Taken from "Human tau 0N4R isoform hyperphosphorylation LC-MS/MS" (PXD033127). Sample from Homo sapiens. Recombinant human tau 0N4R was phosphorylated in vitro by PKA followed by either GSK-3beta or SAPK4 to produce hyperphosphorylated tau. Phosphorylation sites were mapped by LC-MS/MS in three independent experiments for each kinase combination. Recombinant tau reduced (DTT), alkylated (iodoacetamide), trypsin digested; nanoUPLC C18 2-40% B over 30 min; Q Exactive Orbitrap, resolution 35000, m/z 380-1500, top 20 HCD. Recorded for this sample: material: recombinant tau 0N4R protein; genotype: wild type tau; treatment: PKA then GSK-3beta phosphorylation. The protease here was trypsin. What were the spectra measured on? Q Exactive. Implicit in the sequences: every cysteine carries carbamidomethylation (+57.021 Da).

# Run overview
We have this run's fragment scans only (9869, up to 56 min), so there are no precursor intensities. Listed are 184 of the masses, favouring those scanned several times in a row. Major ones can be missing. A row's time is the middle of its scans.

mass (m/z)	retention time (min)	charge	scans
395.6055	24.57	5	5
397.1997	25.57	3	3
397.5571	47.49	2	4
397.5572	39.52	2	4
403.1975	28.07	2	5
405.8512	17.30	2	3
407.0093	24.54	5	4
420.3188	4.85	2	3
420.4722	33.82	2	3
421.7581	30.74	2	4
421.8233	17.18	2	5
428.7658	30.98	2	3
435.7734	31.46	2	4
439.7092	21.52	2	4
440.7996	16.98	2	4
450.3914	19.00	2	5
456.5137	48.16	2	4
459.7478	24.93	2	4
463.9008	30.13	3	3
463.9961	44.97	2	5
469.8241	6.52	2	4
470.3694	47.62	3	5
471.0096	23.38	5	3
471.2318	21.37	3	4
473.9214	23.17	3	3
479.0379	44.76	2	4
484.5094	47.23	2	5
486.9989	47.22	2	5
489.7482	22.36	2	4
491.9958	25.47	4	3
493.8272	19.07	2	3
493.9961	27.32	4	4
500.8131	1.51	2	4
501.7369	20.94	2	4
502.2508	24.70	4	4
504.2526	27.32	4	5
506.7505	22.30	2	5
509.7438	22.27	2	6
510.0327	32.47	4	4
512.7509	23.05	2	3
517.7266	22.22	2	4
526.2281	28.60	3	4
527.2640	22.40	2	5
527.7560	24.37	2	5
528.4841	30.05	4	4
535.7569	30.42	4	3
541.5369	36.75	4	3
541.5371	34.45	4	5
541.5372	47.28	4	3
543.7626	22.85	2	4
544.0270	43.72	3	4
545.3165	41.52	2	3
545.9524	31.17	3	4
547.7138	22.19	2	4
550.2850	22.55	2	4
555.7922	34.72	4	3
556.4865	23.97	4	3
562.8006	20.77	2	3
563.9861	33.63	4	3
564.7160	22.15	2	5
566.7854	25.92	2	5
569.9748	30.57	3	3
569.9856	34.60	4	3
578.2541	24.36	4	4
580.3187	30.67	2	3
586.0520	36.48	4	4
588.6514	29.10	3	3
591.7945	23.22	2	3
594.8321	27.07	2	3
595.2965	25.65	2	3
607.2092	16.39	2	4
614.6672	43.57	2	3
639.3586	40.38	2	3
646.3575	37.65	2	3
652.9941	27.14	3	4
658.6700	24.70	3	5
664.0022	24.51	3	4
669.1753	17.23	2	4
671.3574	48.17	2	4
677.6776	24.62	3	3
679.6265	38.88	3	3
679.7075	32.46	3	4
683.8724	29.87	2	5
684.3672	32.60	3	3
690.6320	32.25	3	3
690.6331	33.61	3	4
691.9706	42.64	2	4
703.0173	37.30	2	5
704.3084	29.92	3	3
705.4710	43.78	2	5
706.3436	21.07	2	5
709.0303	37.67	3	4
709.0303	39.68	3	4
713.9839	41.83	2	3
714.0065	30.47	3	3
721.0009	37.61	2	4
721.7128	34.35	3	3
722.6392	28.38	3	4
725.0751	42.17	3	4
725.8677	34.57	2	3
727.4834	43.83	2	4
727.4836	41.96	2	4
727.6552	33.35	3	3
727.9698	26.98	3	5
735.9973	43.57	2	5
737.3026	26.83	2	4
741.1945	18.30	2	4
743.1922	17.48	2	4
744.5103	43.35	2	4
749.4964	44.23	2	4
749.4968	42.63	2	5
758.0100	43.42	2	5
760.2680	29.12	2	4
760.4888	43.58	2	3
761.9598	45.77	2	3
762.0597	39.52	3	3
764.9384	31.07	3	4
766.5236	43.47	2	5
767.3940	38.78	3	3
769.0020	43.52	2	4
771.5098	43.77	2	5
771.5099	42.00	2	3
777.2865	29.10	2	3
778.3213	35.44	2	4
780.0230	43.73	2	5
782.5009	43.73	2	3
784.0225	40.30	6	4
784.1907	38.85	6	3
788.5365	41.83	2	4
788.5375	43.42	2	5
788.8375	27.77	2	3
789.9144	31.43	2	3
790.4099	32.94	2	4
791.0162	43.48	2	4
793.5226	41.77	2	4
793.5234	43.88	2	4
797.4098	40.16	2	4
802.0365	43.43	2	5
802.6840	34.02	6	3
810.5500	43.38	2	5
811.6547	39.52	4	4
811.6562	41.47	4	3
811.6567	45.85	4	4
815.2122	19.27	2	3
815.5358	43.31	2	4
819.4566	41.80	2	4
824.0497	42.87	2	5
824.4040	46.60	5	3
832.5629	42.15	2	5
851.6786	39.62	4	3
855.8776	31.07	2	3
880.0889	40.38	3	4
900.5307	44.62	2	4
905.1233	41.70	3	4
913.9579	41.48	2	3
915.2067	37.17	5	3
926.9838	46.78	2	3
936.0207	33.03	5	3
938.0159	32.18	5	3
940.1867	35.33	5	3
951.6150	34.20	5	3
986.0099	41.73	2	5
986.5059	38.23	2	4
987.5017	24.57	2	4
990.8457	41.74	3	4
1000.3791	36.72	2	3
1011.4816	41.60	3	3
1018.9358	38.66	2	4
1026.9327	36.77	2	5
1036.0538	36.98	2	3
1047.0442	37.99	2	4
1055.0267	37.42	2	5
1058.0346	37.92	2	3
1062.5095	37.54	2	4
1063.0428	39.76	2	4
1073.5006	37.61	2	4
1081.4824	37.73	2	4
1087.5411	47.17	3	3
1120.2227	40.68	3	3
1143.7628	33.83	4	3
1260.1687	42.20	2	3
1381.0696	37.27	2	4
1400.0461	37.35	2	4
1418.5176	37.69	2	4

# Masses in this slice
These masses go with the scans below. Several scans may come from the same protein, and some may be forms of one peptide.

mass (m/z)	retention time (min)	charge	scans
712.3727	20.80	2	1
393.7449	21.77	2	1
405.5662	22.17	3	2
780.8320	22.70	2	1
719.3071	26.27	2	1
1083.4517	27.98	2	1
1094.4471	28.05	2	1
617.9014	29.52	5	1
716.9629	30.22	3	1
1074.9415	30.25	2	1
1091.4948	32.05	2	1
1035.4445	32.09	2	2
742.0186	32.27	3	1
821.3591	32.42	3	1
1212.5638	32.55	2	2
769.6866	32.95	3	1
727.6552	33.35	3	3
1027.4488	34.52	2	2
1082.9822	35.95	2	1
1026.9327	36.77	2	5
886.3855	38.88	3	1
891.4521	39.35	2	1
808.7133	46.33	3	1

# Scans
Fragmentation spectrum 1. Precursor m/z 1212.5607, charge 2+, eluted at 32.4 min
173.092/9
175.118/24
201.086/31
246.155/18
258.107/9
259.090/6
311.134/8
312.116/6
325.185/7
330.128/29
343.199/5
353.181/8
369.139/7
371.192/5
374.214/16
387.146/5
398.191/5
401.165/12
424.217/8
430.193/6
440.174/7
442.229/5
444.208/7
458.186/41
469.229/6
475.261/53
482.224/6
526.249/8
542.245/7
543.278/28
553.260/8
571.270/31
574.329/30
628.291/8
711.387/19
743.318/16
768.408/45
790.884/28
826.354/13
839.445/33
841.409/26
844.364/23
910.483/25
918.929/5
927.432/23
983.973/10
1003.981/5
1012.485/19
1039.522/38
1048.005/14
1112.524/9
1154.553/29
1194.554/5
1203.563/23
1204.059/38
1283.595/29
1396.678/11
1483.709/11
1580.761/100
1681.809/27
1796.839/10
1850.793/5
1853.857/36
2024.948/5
Peak annotations:
y1 175.118
y2 246.155
y3 374.214
y4 475.261
y5 574.329
y6 711.387
y7 768.408
y8 839.445
y9 910.483
y10 1039.522
y11 1154.553
y12 1283.595
y13 1396.678
y14 1483.709
y15 1580.761
y15^2 790.884
y16 1681.809
y16^2 841.409
y17 1796.839
y18 1853.857
y18^2 927.432
y19^2 983.973
y20^2 1012.485
y21^2 1048.005
y22^2 1112.524
b2 201.086
b3 330.128
b4 401.165
b5 458.186
b6 571.270
b7 628.291
b8 743.318
b9 844.364
b19 1850.793
b3-H2O 312.116
b5-H2O 440.174
b6-H2O 553.260
b9-H2O 826.354
a2 173.092
a5 430.193
a6 543.278
p-H2O^2 1203.563
p-NH3^2 1204.059
int(EAG) 258.107
int(EE) 259.090
int(EAGI) 371.192
int(PSLED) 542.245
Candidates, best first:
  AEEAGIGDTPSLEDEAAGHVTQAR | fairly high
Source protein: a variant or close relative of Microtubule-associated protein tau (MAPT, P10636)

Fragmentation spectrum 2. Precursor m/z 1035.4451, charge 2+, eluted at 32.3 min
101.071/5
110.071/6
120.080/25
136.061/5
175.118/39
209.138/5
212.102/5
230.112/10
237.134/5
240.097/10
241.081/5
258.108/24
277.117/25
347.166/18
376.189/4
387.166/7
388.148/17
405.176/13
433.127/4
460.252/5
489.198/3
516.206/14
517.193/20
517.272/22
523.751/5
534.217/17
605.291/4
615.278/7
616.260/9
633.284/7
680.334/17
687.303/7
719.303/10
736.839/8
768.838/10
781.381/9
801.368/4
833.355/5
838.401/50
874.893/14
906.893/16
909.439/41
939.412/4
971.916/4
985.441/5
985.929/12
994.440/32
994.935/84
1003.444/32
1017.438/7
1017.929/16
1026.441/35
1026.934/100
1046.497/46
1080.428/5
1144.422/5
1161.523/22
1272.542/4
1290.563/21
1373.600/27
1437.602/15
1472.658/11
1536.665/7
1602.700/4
Peak annotations:
y1 175.118
y3 347.166
y4 460.252
y5 517.272
y6 680.334
y7 781.381
y8 838.401
y9 909.439
y10 1046.497
y10^2 523.751
y11 1161.523
y12 1290.563
y13 1437.602
y13^2 719.303
y14 1536.665
y14^2 768.838
y15^2 833.355
y16^2 906.893
b2 258.108
b3 405.176
b4 534.217
b5 633.284
y13-CH4SO 1373.600
y13-CH4SO^2 687.303
y14-CH4SO^2 736.839
y16-CH4SO^2 874.893
b2-H2O 240.097
b2-NH3 241.081
b3-H2O 387.166
b3-NH3 388.148
b4-H2O 516.206
b4-NH3 517.193
b5-H2O 615.278
b5-NH3 616.260
b9-NH3 1144.422
a1 101.071
a2 230.112
a5 605.291
p-CH4SO^2 1003.444
p-H2O^2 1026.441
p-NH3^2 1026.934
int(EF) 277.117
imm H 110.071
imm F 120.080
Candidates, best first:
  QEFEVM[Oxidation]EDHAGTYGLGDR | high
Source protein: Microtubule-associated protein tau (MAPT, P10636)

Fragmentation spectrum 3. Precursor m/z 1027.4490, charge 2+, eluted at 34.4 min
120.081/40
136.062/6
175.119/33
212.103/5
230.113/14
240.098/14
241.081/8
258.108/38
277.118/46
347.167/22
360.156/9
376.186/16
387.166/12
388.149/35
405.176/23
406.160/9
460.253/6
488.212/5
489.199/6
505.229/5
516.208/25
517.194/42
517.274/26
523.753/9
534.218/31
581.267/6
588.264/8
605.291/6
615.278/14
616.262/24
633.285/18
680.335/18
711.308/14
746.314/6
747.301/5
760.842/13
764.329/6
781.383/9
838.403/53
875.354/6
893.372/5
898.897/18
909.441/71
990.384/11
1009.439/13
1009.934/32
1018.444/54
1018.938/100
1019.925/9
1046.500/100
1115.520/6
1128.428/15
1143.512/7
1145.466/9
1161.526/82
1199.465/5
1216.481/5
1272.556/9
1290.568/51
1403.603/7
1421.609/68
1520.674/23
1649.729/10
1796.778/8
Relative to scan 2, the neutral mass is about 15.99 Da lighter. The peaks in common include scan 2's y6, y7, y8, y9, y10, y10^2, y11 and y12. Shifted by that mass, divided by the ion's charge: that scan's y13 to 1421.609, y13^2 to 711.308, y14 to 1520.674, y14^2 to 760.842, y16^2 to 898.897.
Peak annotations:
y1 175.119
y3 347.167
y4 460.253
y5 517.274
y6 680.335
y7 781.383
y8 838.403
y9 909.441
y10 1046.500
y10^2 523.753
y11 1161.526
y11^2 581.267
y12 1290.568
y13 1421.609
y13^2 711.308
y14 1520.674
y14^2 760.842
y15 1649.729
y16 1796.778
y16^2 898.897
b2 258.108
b3 405.176
b4 534.218
b5 633.285
b6 764.329
b7 893.372
b10 1216.481
y11-H2O 1143.512
y12-H2O 1272.556
y13-H2O 1403.603
b2-H2O 240.098
b2-NH3 241.081
b3-H2O 387.166
b3-NH3 388.149
b4-H2O 516.208
b4-NH3 517.194
b5-H2O 615.278
b5-NH3 616.262
b6-H2O 746.314
b6-NH3 747.301
b7-H2O 875.354
b8-H2O 990.384
b9-NH3 1128.428
b10-NH3 1199.465
a2 230.113
a5 605.291
p-H2O^2 1018.444
p-NH3^2 1018.938
int(EF) 277.118
int(EVM) 360.156
int(FEV) 376.186
int(EFE) 406.160
int(EVME) 489.199
int(EFEV) 505.229
imm F 120.081
Candidates, best first:
  QEFEVMEDHAGTYGLGDR | high
Source protein: Microtubule-associated protein tau (MAPT, P10636)

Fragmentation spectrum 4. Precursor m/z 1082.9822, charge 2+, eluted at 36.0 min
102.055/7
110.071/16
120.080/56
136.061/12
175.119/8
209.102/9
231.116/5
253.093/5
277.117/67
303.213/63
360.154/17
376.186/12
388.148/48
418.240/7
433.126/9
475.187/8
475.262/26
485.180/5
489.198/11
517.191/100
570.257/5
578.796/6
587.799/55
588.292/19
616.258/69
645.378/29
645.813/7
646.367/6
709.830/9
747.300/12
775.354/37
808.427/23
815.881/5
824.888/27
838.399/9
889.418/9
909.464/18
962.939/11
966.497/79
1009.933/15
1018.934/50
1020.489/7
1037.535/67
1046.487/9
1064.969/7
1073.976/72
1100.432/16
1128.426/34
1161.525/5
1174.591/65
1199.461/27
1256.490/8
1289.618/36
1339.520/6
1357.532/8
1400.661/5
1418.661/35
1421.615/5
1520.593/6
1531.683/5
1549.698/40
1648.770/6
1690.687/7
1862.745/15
Peak annotations:
y2 303.213
y3 418.240
y4 475.262
y7 808.427
y9 966.497
y10 1037.535
y11 1174.591
y11^2 587.799
y12 1289.618
y13 1418.661
y13^2 709.830
y14 1549.698
y14^2 775.354
y15 1648.770
y15^2 824.888
y16^2 889.418
y17^2 962.939
b3 388.148
b4 517.191
b5 616.258
b6 747.300
b9 1128.426
b10 1199.461
b11 1256.490
b12 1357.532
b13 1520.593
b15 1690.687
b17 1862.745
b18^2 1009.933
y11-H2O^2 578.796
y13-H2O 1400.661
y14-H2O 1531.683
y15-H2O^2 815.881
b12-H2O 1339.520
a3 360.154
a4 489.198
a9 1100.432
p-H2O^2 1073.976
int(HA) 209.102
int(VM) 231.116
int(DH) 253.093
int(EF) 277.117
int(FEV) 376.186
int(VMED) 475.187
imm E 102.055
imm H 110.071
imm F 120.080
Candidates, best first:
  [Gln->pyro-Glu]-QEFEVMEDHAGTYGLGDRK | high
Source protein: Microtubule-associated protein tau (MAPT, P10636)

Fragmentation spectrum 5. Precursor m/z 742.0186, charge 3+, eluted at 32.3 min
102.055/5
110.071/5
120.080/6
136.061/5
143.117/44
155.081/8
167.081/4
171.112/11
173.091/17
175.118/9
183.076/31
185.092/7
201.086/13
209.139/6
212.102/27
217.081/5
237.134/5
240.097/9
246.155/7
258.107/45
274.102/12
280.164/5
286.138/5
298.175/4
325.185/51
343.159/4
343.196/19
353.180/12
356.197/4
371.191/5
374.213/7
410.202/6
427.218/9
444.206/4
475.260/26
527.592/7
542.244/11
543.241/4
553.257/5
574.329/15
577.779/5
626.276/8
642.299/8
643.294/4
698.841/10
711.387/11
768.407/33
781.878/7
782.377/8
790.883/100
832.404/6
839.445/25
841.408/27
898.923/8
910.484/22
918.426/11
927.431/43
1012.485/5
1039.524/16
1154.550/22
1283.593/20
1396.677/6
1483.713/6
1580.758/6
Compared with scan 1, the neutral mass is about 200.07 Da lighter. The peaks in common include scan 1's y12, y13, y14, y15, y15^2, y16^2, y18^2 and y20^2. Shifted by that mass: scan 1's b4 to 201.086 (b2 here), b5 to 258.107 (b3 here), b6 to 371.191 (b4 here), b8 to 543.241 (b6 here).
Peak annotations:
y1 175.118
y2 246.155
y3 374.213
y4 475.260
y5 574.329
y6 711.387
y6^2 356.197
y7 768.407
y8 839.445
y9 910.484
y10 1039.524
y11 1154.550
y11^2 577.779
y12 1283.593
y12^2 642.299
y13 1396.677
y13^2 698.841
y14 1483.713
y15 1580.758
y15^2 790.883
y16^2 841.408
y17^2 898.923
y18^2 927.431
y20^2 1012.485
b2 201.086
b3 258.107
b4 371.191
b6 543.241
y15-H2O^2 781.878
y15-NH3^2 782.377
y16-H2O^2 832.404
y18-H2O^2 918.426
b2-H2O 183.076
b3-H2O 240.097
b4-H2O 353.180
b5-H2O 410.202
b7-H2O 626.276
a1 102.055
a2 173.091
a4 343.196
int(GI-CO) 143.117
int(PS-H2O) 167.081
int(GI) 171.112
int(PS) 185.092
int(HV-CO) 209.139
int(DT) 217.081
int(HV) 237.134
int(GDT) 274.102
int(PSL-H2O) 280.164
int(IGD) 286.138
int(PSL) 298.175
int(GIGD) 343.159
int(PSLE) 427.218
int(PSLED) 542.244
imm H 110.071
Candidates, best first:
  EAGIGDTPSLEDEAAGHVTQAR | high
Source protein: a variant or close relative of Microtubule-associated protein tau (MAPT, P10636)

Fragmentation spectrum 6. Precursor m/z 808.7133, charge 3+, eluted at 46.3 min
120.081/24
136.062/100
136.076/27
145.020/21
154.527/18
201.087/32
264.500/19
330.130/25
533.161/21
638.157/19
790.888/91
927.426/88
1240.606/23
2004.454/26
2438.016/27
Same neutral mass as scan 1, at another charge, but 14 min later. Shared peaks include scan 1's b2, b3, y15^2 and y18^2.
Peak annotations:
y15^2 790.888
y18^2 927.426
b2 201.087
b3 330.130
Candidates, best first:
  AEEAGIGDTPSLEDEAAGHVTQAR | low
Source protein: a variant or close relative of Microtubule-associated protein tau (MAPT, P10636), if the peptide is right

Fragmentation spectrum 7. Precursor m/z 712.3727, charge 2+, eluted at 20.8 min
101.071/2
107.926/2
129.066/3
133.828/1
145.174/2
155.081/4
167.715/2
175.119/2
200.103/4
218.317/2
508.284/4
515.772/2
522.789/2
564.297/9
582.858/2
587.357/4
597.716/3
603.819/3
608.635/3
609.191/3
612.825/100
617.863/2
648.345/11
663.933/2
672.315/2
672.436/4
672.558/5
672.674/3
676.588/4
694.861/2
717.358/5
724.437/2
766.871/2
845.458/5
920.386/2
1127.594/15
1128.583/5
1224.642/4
Peak annotations:
y1 175.119
y7 717.358
y8 845.458
y10^2 515.772
y11 1127.594
y11^2 564.297
y12 1224.642
y12^2 612.825
y13^2 648.345
b2 129.066
b3 200.103
y12-H2O^2 603.819
a2 101.071
int(PG) 155.081
int(PPGQK) 508.284
Candidates, best first:
  GAAPPGQKGQANATR | high
Source protein: Microtubule-associated protein tau (MAPT, P10636)

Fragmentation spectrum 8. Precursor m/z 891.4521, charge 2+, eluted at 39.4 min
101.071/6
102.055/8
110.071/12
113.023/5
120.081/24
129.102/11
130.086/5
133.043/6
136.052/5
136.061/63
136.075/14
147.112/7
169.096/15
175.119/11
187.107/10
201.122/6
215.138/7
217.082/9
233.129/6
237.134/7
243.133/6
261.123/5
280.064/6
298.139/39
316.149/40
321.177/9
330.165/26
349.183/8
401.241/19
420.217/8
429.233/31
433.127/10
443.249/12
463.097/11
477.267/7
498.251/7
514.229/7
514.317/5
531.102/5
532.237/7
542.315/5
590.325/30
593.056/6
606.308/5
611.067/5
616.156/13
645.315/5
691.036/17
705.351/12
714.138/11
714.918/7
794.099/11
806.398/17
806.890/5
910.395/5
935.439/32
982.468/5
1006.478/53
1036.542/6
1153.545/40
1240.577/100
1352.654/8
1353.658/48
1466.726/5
Peak annotations:
y1 175.119
y3 349.183
y4 420.217
y6 590.325
y7 705.351
y8 806.398
y9 935.439
y10 1006.478
y11 1153.545
y12 1240.577
y13 1353.658
b2 187.107
b3 316.149
b4 429.233
b5 542.315
b2-H2O 169.096
b3-H2O 298.139
a4 401.241
int(IS) 201.122
int(EI-CO) 215.138
int(SE) 217.082
int(EI) 243.133
int(SEI) 330.165
int(SEII) 443.249
imm E 102.055
imm F 120.081
Candidates, best first:
  VSEIISFAETDGLASSR | high
Source protein: Inhibin beta B chain (INHBB, P09529)

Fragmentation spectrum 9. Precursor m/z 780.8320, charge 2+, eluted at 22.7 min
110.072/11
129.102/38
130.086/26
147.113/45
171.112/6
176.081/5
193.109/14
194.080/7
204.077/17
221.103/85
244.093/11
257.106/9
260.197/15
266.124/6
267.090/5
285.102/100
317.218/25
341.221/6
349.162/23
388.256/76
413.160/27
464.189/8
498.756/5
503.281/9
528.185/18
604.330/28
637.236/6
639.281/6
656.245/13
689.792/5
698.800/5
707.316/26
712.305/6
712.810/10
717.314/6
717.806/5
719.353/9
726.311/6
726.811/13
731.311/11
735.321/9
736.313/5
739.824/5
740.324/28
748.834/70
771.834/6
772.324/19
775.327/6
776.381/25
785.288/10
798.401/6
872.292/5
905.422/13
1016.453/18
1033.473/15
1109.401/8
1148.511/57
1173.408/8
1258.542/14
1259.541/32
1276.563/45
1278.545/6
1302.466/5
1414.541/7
Peak annotations:
y1 147.113
y2 260.197
y3 317.218
y4 388.256
y5 503.281
y6 604.330
y7 719.353
y8 776.381
y9 905.422
y10 1033.473
y11 1148.511
y12 1276.563
y13^2 707.316
b2 285.102
b3 413.160
b4 528.185
b5 656.245
b6 785.288
b10 1173.408
y1-H2O 129.102
y1-NH3 130.086
y10-NH3 1016.453
y12-NH3 1259.541
y13-NH3^2 698.800
b2-CH4SO 221.103
b2-H2O 267.090
b3-CH4SO 349.162
b4-CH4SO 464.189
a2 257.106
p-CH4SO^2 748.834
p-H2O^2 771.834
p-NH3^2 772.324
int(GL) 171.112
int(QD) 244.093
int(HQ) 266.124
imm H 110.072
Candidates, best first:
  M[Oxidation]HQDQEGDTDAGLK | high
Source protein: Microtubule-associated protein tau (MAPT, P10636)

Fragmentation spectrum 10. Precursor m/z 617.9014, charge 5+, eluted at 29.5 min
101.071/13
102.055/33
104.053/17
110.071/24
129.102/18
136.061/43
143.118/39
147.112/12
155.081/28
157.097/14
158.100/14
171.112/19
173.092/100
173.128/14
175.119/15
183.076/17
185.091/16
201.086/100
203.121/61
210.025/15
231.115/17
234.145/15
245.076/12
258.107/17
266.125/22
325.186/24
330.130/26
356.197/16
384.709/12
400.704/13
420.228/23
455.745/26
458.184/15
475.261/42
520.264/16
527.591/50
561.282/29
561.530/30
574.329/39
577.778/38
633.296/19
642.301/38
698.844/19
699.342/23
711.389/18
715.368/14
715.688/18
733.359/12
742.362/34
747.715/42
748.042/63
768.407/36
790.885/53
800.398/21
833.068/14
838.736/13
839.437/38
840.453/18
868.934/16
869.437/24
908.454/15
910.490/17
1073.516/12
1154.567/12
Against scan 1, this peptide measures about 661.36 Da heavier. Recurring here: scan 1's b2, b3 and b5.
Peak annotations:
y1 147.112
y2 234.145
y17^2 908.454
y20^3 715.688
y21^3 748.042
b2 201.086
b3 330.130
b5 458.184
y1-H2O 129.102
b2-H2O 183.076
a2 173.092
int(EAG) 258.107
int(AGH) 266.125
imm E 102.055
imm M 104.053
imm H 110.071
Candidates, best first:
  AEEAGIGDTPSLEDEAAGHVTQ[Deamidated]ARMVSKSK | low
  AEEAGIGDTPSLEDEAAGHVTQAR[Deamidated]MVSKSK | very low
  AEEAGIGDTPSLEDEAAGHVTQARMVSKSK isolated at M+1 | very low
Source protein: a variant or close relative of Microtubule-associated protein tau (MAPT, P10636), if the peptide is right

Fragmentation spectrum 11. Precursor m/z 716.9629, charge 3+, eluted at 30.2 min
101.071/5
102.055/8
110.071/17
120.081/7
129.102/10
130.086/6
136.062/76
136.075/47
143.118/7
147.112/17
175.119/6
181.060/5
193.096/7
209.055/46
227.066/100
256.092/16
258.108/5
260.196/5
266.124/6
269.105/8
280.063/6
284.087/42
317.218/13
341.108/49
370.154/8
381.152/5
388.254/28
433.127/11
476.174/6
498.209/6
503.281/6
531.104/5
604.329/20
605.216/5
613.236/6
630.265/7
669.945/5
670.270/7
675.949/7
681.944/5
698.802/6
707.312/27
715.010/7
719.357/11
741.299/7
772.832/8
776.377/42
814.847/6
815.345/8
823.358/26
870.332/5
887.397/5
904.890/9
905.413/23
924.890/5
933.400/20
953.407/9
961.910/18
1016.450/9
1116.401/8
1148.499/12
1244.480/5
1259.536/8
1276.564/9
Against scan 9, this peptide measures about 588.22 Da heavier. Shared peaks include scan 9's y5, y6, y7, y8, y9, y11, y12 and y13^2. Shifted by that mass: that scan's b4 to 1116.401 (b10 here).
Peak annotations:
y1 147.112
y2 260.196
y3 317.218
y4 388.254
y5 503.281
y6 604.329
y7 719.357
y8 776.377
y9 905.413
y11 1148.499
y12 1276.564
y13^2 707.312
y14^2 772.832
y15^2 823.358
y16^2 904.890
y17^2 933.400
y18^2 961.910
b2 227.066
b3 284.087
b4 341.108
b6 605.216
b10 1116.401
y1-H2O 129.102
y1-NH3 130.086
y10-NH3 1016.450
y12-NH3 1259.536
y12-NH3^2 630.265
y13-NH3^2 698.802
y15-NH3^2 814.847
y17-NH3^2 924.890
b2-H2O 209.055
a3 256.092
int(QE) 258.108
int(HQ) 266.124
int(MH) 269.105
int(TMH) 370.154
int(HQD) 381.152
int(TMHQ) 498.209
imm Q 101.071
imm E 102.055
imm H 110.071
imm Y 136.075
y15-NH3^2+i 815.345
Candidates, best first:
  DQ[Ammonia-loss]GGYTMHQDQEGDTDAGLK | medium
Source protein: Microtubule-associated protein tau (MAPT, P10636), if the peptide is right

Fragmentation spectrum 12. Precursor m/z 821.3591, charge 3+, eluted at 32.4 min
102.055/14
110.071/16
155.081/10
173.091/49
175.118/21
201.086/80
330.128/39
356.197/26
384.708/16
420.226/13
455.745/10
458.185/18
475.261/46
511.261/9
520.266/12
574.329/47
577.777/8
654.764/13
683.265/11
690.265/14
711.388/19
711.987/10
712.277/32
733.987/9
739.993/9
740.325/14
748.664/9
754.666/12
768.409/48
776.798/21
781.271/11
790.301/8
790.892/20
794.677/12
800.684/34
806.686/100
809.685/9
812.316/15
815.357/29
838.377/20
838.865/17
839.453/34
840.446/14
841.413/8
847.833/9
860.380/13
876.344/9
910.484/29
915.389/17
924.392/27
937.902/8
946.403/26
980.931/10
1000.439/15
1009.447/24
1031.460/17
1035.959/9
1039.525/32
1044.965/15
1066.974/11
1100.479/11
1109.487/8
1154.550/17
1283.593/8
Against scan 1, the neutral mass is about 37.95 Da heavier. The peaks in common include that scan's y7, y8, y9, y10, y11, y12, y15^2 and y16^2. Shifted by that mass, divided by the ion's charge: scan 1's b8 to 781.271, y18^2 to 946.403, y20^2 to 1031.460, y21^2 to 1066.974.
Peak annotations:
y1 175.118
y4 475.261
y5 574.329
y6 711.388
y6^2 356.197
y7 768.409
y7^2 384.708
y8 839.453
y8^2 420.226
y9 910.484
y9^2 455.745
y10 1039.525
y10^2 520.266
y11 1154.550
y11^2 577.777
y12 1283.593
y15^2 790.892
y16^2 841.413
y18^2 946.403
y20^2 1031.460
y21^2 1066.974
y22^3 754.666
b2 201.086
b3 330.128
b5 458.185
b8 781.271
y10-H2O^2 511.261
a2 173.091
p-H2O^3 815.357
imm E 102.055
imm H 110.071
Candidates, best first:
  AEEAGIGDTPSLEDEAAGHVTQAR plus a calcium ion in place of two protons (+37.947 Da), site not determined | fairly high
Source protein: a variant or close relative of Microtubule-associated protein tau (MAPT, P10636)

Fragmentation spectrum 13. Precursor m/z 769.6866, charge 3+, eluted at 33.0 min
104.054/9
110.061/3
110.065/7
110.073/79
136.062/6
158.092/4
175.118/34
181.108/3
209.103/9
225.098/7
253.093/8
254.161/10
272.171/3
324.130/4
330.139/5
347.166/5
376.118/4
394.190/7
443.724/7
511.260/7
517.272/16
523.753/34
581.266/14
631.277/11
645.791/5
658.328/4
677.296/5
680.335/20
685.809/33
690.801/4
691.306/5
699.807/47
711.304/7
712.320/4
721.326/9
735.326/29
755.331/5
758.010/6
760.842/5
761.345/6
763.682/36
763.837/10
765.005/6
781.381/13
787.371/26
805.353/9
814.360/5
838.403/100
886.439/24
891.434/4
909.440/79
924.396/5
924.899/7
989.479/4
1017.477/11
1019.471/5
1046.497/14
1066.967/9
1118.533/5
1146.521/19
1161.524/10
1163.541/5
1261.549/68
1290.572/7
Against scan 3, the neutral mass is about 253.15 Da heavier. Recurring here: that scan's y9, y10, y10^2, y11, y11^2, y12, y13^2 and y14^2. Moved by the same mass: that scan's b2 to 511.260 (b4 here), b3 to 658.328 (b5 here), b4 to 787.371 (b6 here), b5 to 886.439 (b7 here), b6 to 1017.477 (b8 here).
Peak annotations:
y1 175.118
y3 347.166
y5 517.272
y6 680.335
y7 781.381
y8 838.403
y9 909.440
y10 1046.497
y10^2 523.753
y11 1161.524
y11^2 581.266
y12 1290.572
y12^2 645.791
y13^2 711.304
y14^2 760.842
b2 254.161
b4 511.260
b5 658.328
b6 787.371
b6^2 394.190
b7 886.439
b7^2 443.724
b8 1017.477
b9 1146.521
b10 1261.549
b10^2 631.277
b11^2 699.807
b12^2 735.326
b13^2 763.837
b14^2 814.360
b16^2 924.396
b19^2 1066.967
y1-NH3 158.092
y3-NH3 330.139
y9-H2O 891.434
b11-H2O^2 690.801
b14-H2O^2 805.353
a8 989.479
a9 1118.533
p-H2O^3 763.682
int(HA-CO) 181.108
int(HA) 209.103
int(DH-CO) 225.098
int(DH) 253.093
int(DHA) 324.130
int(MED) 376.118
imm M 104.054
imm H 110.073
b11-H2O^2+i 691.306
y14^2+i 761.345
b16^2+i 924.899
Candidates, best first:
  PRQEFEVMEDHAGTYGLGDR | high
Source protein: Microtubule-associated protein tau (MAPT, P10636)

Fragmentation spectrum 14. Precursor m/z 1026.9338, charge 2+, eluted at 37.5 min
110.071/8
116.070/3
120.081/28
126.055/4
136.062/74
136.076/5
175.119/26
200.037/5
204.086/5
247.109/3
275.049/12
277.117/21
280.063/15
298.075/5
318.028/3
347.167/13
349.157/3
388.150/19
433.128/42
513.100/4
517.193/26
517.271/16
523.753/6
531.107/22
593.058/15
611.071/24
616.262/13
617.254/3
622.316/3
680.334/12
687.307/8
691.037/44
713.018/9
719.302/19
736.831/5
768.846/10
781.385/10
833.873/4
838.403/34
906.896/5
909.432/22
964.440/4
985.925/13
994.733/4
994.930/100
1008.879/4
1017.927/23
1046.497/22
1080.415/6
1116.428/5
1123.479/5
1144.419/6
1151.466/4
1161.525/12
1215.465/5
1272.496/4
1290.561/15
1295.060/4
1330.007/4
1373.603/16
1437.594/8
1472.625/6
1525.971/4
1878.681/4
Against scan 2, the neutral mass is about 17.02 Da lighter. The peaks in common include scan 2's y10, y10^2, y11, y12, y13, y13^2, y14^2 and y16^2. Shifted by that mass: scan 2's b3 to 388.150, b4 to 517.193, b5 to 616.262.
Peak annotations:
y1 175.119
y3 347.167
y5 517.271
y6 680.334
y7 781.385
y8 838.403
y9 909.432
y10 1046.497
y10^2 523.753
y11 1161.525
y12 1290.561
y13 1437.594
y13^2 719.302
y14^2 768.846
y16^2 906.896
b3 388.150
b4 517.193
b5 616.262
b9 1144.419
b10 1215.465
b11 1272.496
y13-CH4SO 1373.603
y13-CH4SO^2 687.307
b10-CH4SO 1151.466
a9 1116.428
p-CH4SO^2 994.930
p-H2O^2 1017.927
int(VM[Oxidation]) 247.109
int(EF) 277.117
imm H 110.071
imm F 120.081
imm Y 136.076
Candidates, best first:
  [Gln->pyro-Glu]-QEFEVM[Oxidation]EDHAGTYGLGDR | high
Source protein: Microtubule-associated protein tau (MAPT, P10636)

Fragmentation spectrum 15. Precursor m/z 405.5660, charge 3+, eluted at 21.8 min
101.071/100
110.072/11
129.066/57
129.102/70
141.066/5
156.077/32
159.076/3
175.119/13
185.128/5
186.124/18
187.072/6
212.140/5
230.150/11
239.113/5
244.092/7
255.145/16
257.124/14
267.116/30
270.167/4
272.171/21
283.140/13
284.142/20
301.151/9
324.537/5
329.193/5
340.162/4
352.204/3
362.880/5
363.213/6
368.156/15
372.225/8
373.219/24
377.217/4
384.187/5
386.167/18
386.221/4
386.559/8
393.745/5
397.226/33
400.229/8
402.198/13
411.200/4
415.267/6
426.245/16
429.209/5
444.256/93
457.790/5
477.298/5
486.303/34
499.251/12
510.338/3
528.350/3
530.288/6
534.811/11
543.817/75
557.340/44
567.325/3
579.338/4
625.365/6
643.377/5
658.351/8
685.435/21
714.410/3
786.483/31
Peak annotations:
y1 175.119
y2 272.171
y3 373.219
y4 444.256
y5 557.340
y6 685.435
y7 786.483
y7^2 393.745
y8^2 457.790
y9^2 486.303
y9^3 324.537
y10^2 543.817
y10^3 362.880
y11^2 579.338
y11^3 386.559
b2 129.066
b3 244.092
b5 429.209
b7 658.351
b8^2 386.221
y2-NH3 255.145
y4-H2O 426.245
y5-H2O^2 270.167
y9-H2O^2 477.298
y10-H2O^2 534.811
b5-H2O 411.200
b8-H2O^2 377.217
a2 101.071
int(AD-CO) 159.076
int(IA) 185.128
int(GK) 186.124
int(AD) 187.072
int(KT-H2O) 212.140
int(KT) 230.150
int(DGK) 301.151
int(DGKT) 402.198
int(GKTK) 415.267
y10^3+i 363.213
Candidates, best first:
  GADGKTKIATPR | high
Source protein: Microtubule-associated protein tau (MAPT, P10636)

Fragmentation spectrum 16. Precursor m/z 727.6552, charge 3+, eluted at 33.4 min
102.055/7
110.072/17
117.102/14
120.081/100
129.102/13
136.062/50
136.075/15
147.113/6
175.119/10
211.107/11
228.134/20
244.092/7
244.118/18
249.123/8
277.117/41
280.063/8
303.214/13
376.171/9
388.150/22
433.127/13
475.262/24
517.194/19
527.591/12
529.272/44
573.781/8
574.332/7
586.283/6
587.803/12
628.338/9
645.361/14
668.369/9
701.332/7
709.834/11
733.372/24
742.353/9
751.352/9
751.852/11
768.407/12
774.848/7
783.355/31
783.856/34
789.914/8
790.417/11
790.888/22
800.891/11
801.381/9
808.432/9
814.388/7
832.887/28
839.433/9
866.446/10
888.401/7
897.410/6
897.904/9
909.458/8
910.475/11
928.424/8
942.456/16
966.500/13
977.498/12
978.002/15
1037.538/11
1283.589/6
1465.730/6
Compared with scan 4, the neutral mass is about 15.99 Da heavier. The peaks in common include scan 4's b4, y2, y4, y7, y9, y10, y11^2 and y13^2. Moved by the same mass, divided by the ion's charge: that scan's y14^2 to 783.355, y15^2 to 832.887, y16^2 to 897.410.
Peak annotations:
y1 147.113
y2 303.214
y4 475.262
y6 645.361
y7 808.432
y9 966.500
y10 1037.538
y11^2 587.803
y13^2 709.834
y14^2 783.355
y15^2 832.887
y16^2 897.410
b3 388.150
b4 517.194
y1-H2O 129.102
y6-NH3 628.338
y7-H2O 790.417
y14-CH4SO^2 751.352
y14-NH3^2 774.848
y15-CH4SO^2 800.891
y16-H2O^2 888.401
int(GLG) 228.134
int(EF-CO) 249.123
int(EF) 277.117
imm E 102.055
imm H 110.072
imm F 120.081
imm Y 136.075
y14-CH4SO^2+i 751.852
y14^2+i 783.856
y16^2+i 897.904
Candidates, best first:
  [Gln->pyro-Glu]-QEFEVM[Oxidation]EDHAGTYGLGDRK | high
Source protein: Microtubule-associated protein tau (MAPT, P10636)

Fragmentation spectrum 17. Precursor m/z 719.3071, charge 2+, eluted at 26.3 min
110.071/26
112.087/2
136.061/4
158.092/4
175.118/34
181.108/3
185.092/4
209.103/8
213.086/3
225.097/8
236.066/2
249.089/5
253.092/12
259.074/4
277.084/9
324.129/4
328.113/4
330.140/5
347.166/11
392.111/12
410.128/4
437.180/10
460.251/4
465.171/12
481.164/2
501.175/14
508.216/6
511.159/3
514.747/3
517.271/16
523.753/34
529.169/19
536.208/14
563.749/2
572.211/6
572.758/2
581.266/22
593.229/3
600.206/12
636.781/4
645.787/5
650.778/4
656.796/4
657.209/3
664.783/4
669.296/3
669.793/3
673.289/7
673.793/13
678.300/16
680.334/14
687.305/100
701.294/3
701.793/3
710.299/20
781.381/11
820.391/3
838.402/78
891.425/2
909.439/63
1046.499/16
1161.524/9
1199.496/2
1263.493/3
Relative to scan 2, the neutral mass is about 632.28 Da lighter. Shared peaks include scan 2's y5, y6, y7, y8, y9, y10, y10^2 and y11.
Peak annotations:
y1 175.118
y3 347.166
y4 460.251
y5 517.271
y6 680.334
y7 781.381
y8 838.402
y9 909.439
y10 1046.499
y10^2 523.753
y11 1161.524
y11^2 581.266
y12^2 645.787
b2 277.084
b3 392.111
b4 529.169
b5 600.206
b12 1263.493
y1-NH3 158.092
y3-NH3 330.140
y8-H2O 820.391
y9-H2O 891.425
y10-H2O^2 514.747
y11-NH3^2 572.758
y12-H2O^2 636.781
b2-CH4SO 213.086
b2-H2O 259.074
b3-CH4SO 328.113
b4-CH4SO 465.171
b4-H2O 511.159
b5-CH4SO 536.208
b6-CH4SO 593.229
b12-CH4SO 1199.496
a2 249.089
a4 501.175
a5 572.211
p-CH4SO^2 687.305
p-H2O^2 710.299
int(HA-CO) 181.108
int(HA) 209.103
int(DH-CO) 225.097
int(DH) 253.092
int(DHA) 324.129
imm H 110.071
imm R-NH3 112.087
Candidates, best first:
  M[Oxidation]EDHAGTYGLGDR | high
Source protein: Microtubule-associated protein tau (MAPT, P10636)

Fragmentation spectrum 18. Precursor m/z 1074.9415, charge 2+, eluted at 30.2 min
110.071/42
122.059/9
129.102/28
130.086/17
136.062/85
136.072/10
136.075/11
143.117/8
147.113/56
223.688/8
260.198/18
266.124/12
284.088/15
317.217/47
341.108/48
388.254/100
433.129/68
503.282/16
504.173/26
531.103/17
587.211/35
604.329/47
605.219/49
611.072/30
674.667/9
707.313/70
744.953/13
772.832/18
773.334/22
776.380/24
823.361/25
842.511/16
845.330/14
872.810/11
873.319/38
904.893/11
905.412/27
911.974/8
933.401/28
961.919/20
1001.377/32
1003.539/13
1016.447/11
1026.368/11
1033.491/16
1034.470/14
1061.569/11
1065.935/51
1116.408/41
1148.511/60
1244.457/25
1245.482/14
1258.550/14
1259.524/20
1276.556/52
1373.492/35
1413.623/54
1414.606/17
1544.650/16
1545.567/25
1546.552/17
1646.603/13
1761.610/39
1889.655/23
Relative to scan 9, this peptide measures about 588.22 Da heavier. Shared peaks include that scan's y5, y6, y8, y9, y10, y11, y12 and y13^2. Moved by the same mass: that scan's b2 to 873.319 (b8 here), b3 to 1001.377 (b9 here), b4 to 1116.408 (b10 here), b5 to 1244.457 (b11 here), b6 to 1373.492 (b12 here).
Peak annotations:
y1 147.113
y2 260.198
y3 317.217
y4 388.254
y5 503.282
y6 604.329
y8 776.380
y9 905.412
y10 1033.491
y11 1148.511
y12 1276.556
y13 1413.623
y13^2 707.313
y14 1544.650
y14^2 772.832
y15^2 823.361
y16^2 904.893
y17^2 933.401
y18^2 961.919
b3 284.088
b4 341.108
b5 504.173
b6 605.219
b8 873.319
b9 1001.377
b10 1116.408
b11 1244.457
b12 1373.492
b14 1545.567
b15 1646.603
b16 1761.610
b18 1889.655
y1-H2O 129.102
y1-NH3 130.086
y10-NH3 1016.447
y12-H2O 1258.550
y12-NH3 1259.524
b6-H2O 587.211
b16-NH3^2 872.810
p-H2O^2 1065.935
int(HQ) 266.124
imm H 110.071
imm Y 136.075
y14^2+i 773.334
Candidates, best first:
  DQ[Ammonia-loss]GGYTMHQDQEGDTDAGLK | medium
Source protein: Microtubule-associated protein tau (MAPT, P10636), if the peptide is right

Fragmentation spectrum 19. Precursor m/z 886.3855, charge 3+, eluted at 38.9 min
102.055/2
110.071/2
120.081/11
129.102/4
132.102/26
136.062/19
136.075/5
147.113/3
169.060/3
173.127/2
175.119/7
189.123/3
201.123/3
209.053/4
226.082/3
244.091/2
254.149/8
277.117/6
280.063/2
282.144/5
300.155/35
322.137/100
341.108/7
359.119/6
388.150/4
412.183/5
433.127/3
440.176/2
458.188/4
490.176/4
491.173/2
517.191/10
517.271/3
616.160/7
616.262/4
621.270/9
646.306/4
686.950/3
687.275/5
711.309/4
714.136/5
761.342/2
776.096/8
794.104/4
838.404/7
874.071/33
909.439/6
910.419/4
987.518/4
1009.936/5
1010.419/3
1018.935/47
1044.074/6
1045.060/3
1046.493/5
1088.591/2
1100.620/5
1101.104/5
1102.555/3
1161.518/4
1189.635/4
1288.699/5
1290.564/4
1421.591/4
Peak annotations:
y1 175.119
y5 517.271
y8 838.404
y9 909.439
y10 1046.493
y11 1161.518
y12 1290.564
y13 1421.591
y13^2 711.309
y18-H2O^2 1018.935
int(GTY) 322.137
imm E 102.055
imm H 110.071
imm F 120.081
imm Y 136.075
Candidates, best first:
  M[Oxidation]AEPRQ[Deamidated]EFEVMEDHAGTYGLGDR isolated at M+2 | medium
  M[Oxidation]AEPRQEFEVMEDHAGTYGLGDR isolated at M+3 | very low
The 1 Da shift has two readings: isotope or deamidation.
Source protein: Microtubule-associated protein tau (MAPT, P10636)

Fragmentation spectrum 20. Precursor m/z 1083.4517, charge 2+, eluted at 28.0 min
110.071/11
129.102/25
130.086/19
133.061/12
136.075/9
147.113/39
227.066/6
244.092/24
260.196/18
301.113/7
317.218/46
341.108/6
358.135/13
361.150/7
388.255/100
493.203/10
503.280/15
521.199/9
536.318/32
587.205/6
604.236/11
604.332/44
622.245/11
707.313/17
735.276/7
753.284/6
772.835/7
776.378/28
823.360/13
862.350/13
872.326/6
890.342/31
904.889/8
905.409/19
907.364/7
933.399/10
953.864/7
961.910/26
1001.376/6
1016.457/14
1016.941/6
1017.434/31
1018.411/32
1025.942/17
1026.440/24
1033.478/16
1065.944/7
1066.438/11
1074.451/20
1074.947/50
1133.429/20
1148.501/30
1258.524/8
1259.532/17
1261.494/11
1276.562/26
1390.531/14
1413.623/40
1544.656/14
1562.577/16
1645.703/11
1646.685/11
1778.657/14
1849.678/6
Against scan 9, this peptide measures about 605.24 Da heavier. The peaks in common include that scan's y4, y5, y6, y8, y10, y11, y12 and y13^2. Moved by the same mass: that scan's b2 to 890.342 (b8 here), b3 to 1018.411 (b9 here), b4 to 1133.429 (b10 here), b5 to 1261.494 (b11 here), b6 to 1390.531 (b12 here).
Peak annotations:
y1 147.113
y2 260.196
y3 317.218
y4 388.255
y5 503.280
y6 604.332
y8 776.378
y10 1033.478
y11 1148.501
y12 1276.562
y13 1413.623
y13^2 707.313
y14 1544.656
y14^2 772.835
y15 1645.703
y15^2 823.360
y16^2 904.889
y17^2 933.399
y18^2 961.910
y19^2 1025.942
b2 244.092
b3 301.113
b4 358.135
b5 521.199
b6 622.245
b7 753.284
b8 890.342
b9 1018.411
b10 1133.429
b11 1261.494
b12 1390.531
b14 1562.577
b16 1778.657
b17 1849.678
b18^2 953.864
y1-H2O 129.102
y1-NH3 130.086
y10-NH3 1016.457
y12-NH3 1259.532
y19-H2O^2 1016.941
y19-NH3^2 1017.434
b2-NH3 227.066
b4-NH3 341.108
b6-H2O 604.236
b7-H2O 735.276
b8-H2O 872.326
b9-NH3 1001.376
a5 493.203
a8 862.350
p-H2O^2 1074.451
p-NH3^2 1074.947
imm H 110.071
imm Y 136.075
y19^2+i 1026.440
Candidates, best first:
  DQGGYTMHQDQEGDTDAGLK | high
Source protein: Microtubule-associated protein tau (MAPT, P10636)

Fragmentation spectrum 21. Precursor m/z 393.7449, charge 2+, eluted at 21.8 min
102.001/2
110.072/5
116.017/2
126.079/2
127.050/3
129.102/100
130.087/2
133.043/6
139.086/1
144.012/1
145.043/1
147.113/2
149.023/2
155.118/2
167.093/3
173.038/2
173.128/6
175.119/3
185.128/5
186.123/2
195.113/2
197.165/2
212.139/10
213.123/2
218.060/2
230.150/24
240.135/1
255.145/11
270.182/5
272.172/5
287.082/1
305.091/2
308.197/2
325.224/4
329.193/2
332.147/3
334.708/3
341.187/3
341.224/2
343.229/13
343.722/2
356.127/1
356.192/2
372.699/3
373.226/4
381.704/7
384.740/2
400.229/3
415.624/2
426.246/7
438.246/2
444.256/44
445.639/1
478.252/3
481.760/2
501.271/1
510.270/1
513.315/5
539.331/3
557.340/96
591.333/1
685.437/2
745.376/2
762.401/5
Against scan 15, the neutral mass is about 428.20 Da lighter. Shared peaks include that scan's y1, y2, y4, y5 and y6. Shifted by that mass: scan 15's b7 to 230.150 (b2 here).
Peak annotations:
y1 175.119
y2 272.172
y4 444.256
y5 557.340
y6 685.437
b2 230.150
y2-NH3 255.145
y3-NH3 356.192
y4-H2O 426.246
y5-H2O 539.331
y6-NH3^2 334.708
b2-H2O 212.139
b2-NH3 213.123
b3-H2O 325.224
p-H2O^2 384.740
int(IA) 185.128
Candidates, best first:
  TKIATPR | high
Source protein: Microtubule-associated protein tau (MAPT, P10636)

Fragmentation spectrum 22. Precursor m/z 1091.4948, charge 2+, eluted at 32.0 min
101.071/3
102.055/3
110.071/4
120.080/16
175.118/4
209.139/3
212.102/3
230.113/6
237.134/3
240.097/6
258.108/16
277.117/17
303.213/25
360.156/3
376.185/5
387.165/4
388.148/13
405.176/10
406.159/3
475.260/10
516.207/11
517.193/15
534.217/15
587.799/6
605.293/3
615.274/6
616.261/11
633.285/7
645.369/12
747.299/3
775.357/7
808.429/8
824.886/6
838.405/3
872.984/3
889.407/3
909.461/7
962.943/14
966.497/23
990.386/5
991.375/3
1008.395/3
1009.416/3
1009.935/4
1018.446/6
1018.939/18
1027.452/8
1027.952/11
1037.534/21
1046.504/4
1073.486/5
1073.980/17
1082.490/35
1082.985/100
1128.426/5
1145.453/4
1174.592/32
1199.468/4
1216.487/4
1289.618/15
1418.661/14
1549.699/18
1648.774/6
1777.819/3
Compared with scan 4, this peptide measures about 17.03 Da heavier. Recurring here: scan 4's y12, y13, y14, y14^2, y15, y15^2, y16^2 and y17^2. Shifted by that mass: scan 4's b3 to 405.176, b4 to 534.217, b5 to 633.285, b9 to 1145.453, b10 to 1216.487.
Peak annotations:
y2 303.213
y4 475.260
y6 645.369
y7 808.429
y9 966.497
y10 1037.534
y11 1174.592
y11^2 587.799
y12 1289.618
y13 1418.661
y14 1549.699
y14^2 775.357
y15 1648.774
y15^2 824.886
y16 1777.819
y16^2 889.407
y17^2 962.943
b2 258.108
b3 405.176
b4 534.217
b5 633.285
b8 1008.395
b9 1145.453
b10 1216.487
b18^2 1018.446
b2-H2O 240.097
b3-H2O 387.165
b3-NH3 388.148
b4-H2O 516.207
b4-NH3 517.193
b5-H2O 615.274
b5-NH3 616.261
b6-NH3 747.299
b8-H2O 990.386
b8-NH3 991.375
b9-NH3 1128.426
b10-NH3 1199.468
b18-NH3^2 1009.935
a1 101.071
a2 230.113
a5 605.293
p-H2O^2 1082.490
p-NH3^2 1082.985
int(EF) 277.117
int(EVM) 360.156
int(FEV) 376.185
int(EFE) 406.159
imm E 102.055
imm H 110.071
imm F 120.080
Candidates, best first:
  QEFEVMEDHAGTYGLGDRK | high
Source protein: Microtubule-associated protein tau (MAPT, P10636)

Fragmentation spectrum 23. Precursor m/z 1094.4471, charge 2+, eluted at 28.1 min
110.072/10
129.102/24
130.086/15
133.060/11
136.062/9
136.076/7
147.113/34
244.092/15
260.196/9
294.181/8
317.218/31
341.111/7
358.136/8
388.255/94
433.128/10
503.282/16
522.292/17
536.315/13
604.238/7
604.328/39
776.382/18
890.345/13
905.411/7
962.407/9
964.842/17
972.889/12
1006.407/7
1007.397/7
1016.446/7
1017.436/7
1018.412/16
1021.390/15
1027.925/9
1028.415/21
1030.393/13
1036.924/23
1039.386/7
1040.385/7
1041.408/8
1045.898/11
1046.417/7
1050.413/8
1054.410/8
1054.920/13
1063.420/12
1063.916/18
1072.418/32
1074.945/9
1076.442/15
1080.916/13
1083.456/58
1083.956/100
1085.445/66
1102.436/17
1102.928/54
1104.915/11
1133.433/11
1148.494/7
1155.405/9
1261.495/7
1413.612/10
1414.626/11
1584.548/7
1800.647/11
Relative to scan 20, this peptide measures about 21.99 Da heavier. Shared peaks include scan 20's b9, y1, y2, y3, y4, y5, y6 and y8. Moved by the same mass, divided by the ion's charge: scan 20's b10 to 1155.405, b14 to 1584.548, b16 to 1800.647, b18^2 to 964.842, y18^2 to 972.889.
Peak annotations:
y1 147.113
y2 260.196
y3 317.218
y4 388.255
y5 503.282
y6 604.328
y8 776.382
y9 905.411
y18^2 972.889
y19^2 1036.924
b2 244.092
b4 358.136
b8 890.345
b9 1018.412
b10 1155.405
b14 1584.548
b16 1800.647
b18^2 964.842
b19^2 1021.390
y1-H2O 129.102
y1-NH3 130.086
y10-NH3 1016.446
y19-H2O^2 1027.925
y19-NH3^2 1028.415
b4-NH3 341.111
b6-H2O 604.238
p-H2O^2 1085.445
imm H 110.072
imm Y 136.076
Candidates, best first:
  DQGGYTMHQDQEGDTDAGLK + a sodium ion in place of a proton (+21.982 Da) (site open) | fairly high
Source protein: Microtubule-associated protein tau (MAPT, P10636)

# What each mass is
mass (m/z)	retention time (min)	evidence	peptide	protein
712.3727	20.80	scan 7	GAAPPGQKGQANATR	MAPT
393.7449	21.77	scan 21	TKIATPR	MAPT
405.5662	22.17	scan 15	GADGKTKIATPR	MAPT
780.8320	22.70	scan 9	M[Oxidation]HQDQEGDTDAGLK	MAPT
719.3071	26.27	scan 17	M[Oxidation]EDHAGTYGLGDR	MAPT
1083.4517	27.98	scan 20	DQGGYTMHQDQEGDTDAGLK	MAPT
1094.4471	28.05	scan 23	DQGGYTMHQDQEGDTDAGLK, carrying a sodium ion in place of a proton (+21.982 Da) at an undetermined site	MAPT
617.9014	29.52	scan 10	AEEAGIGDTPSLEDEAAGHVTQ[Deamidated]ARMVSKSK (uncertain)	a variant or close relative of MAPT, if the peptide is right
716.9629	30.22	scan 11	DQ[Ammonia-loss]GGYTMHQDQEGDTDAGLK (uncertain)	MAPT, if the peptide is right
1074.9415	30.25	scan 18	DQ[Ammonia-loss]GGYTMHQDQEGDTDAGLK (uncertain)	MAPT, if the peptide is right
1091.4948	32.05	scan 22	QEFEVMEDHAGTYGLGDRK	MAPT
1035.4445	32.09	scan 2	QEFEVM[Oxidation]EDHAGTYGLGDR	MAPT
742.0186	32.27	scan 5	EAGIGDTPSLEDEAAGHVTQAR	a variant or close relative of MAPT
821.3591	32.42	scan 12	AEEAGIGDTPSLEDEAAGHVTQAR and a calcium ion in place of two protons (+37.947 Da), position not fixed by the fragments	a variant or close relative of MAPT
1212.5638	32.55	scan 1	AEEAGIGDTPSLEDEAAGHVTQAR	a variant or close relative of MAPT
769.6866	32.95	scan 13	PRQEFEVMEDHAGTYGLGDR	MAPT
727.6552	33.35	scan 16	[Gln->pyro-Glu]-QEFEVM[Oxidation]EDHAGTYGLGDRK	MAPT
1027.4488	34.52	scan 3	QEFEVMEDHAGTYGLGDR	MAPT
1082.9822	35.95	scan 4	[Gln->pyro-Glu]-QEFEVMEDHAGTYGLGDRK	MAPT
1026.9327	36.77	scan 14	[Gln->pyro-Glu]-QEFEVM[Oxidation]EDHAGTYGLGDR	MAPT
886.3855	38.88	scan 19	M[Oxidation]AEPRQ[Deamidated]EFEVMEDHAGTYGLGDR isolated at M+2 (uncertain)	MAPT
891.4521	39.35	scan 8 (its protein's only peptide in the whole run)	VSEIISFAETDGLASSR	INHBB (rests on one peptide)
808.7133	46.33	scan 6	AEEAGIGDTPSLEDEAAGHVTQAR (uncertain)	a variant or close relative of MAPT, if the peptide is right

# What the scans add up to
- Scans 1, 2, 3, 4, 5, 7, 9, 12, 13, 14, 15, 16, 17, 19, 20, 21, 22 and 23: 12 peptides of Microtubule-associated protein tau (MAPT, P10636) or of its close relatives. Scans 6, 10, 11 and 18 may belong here too.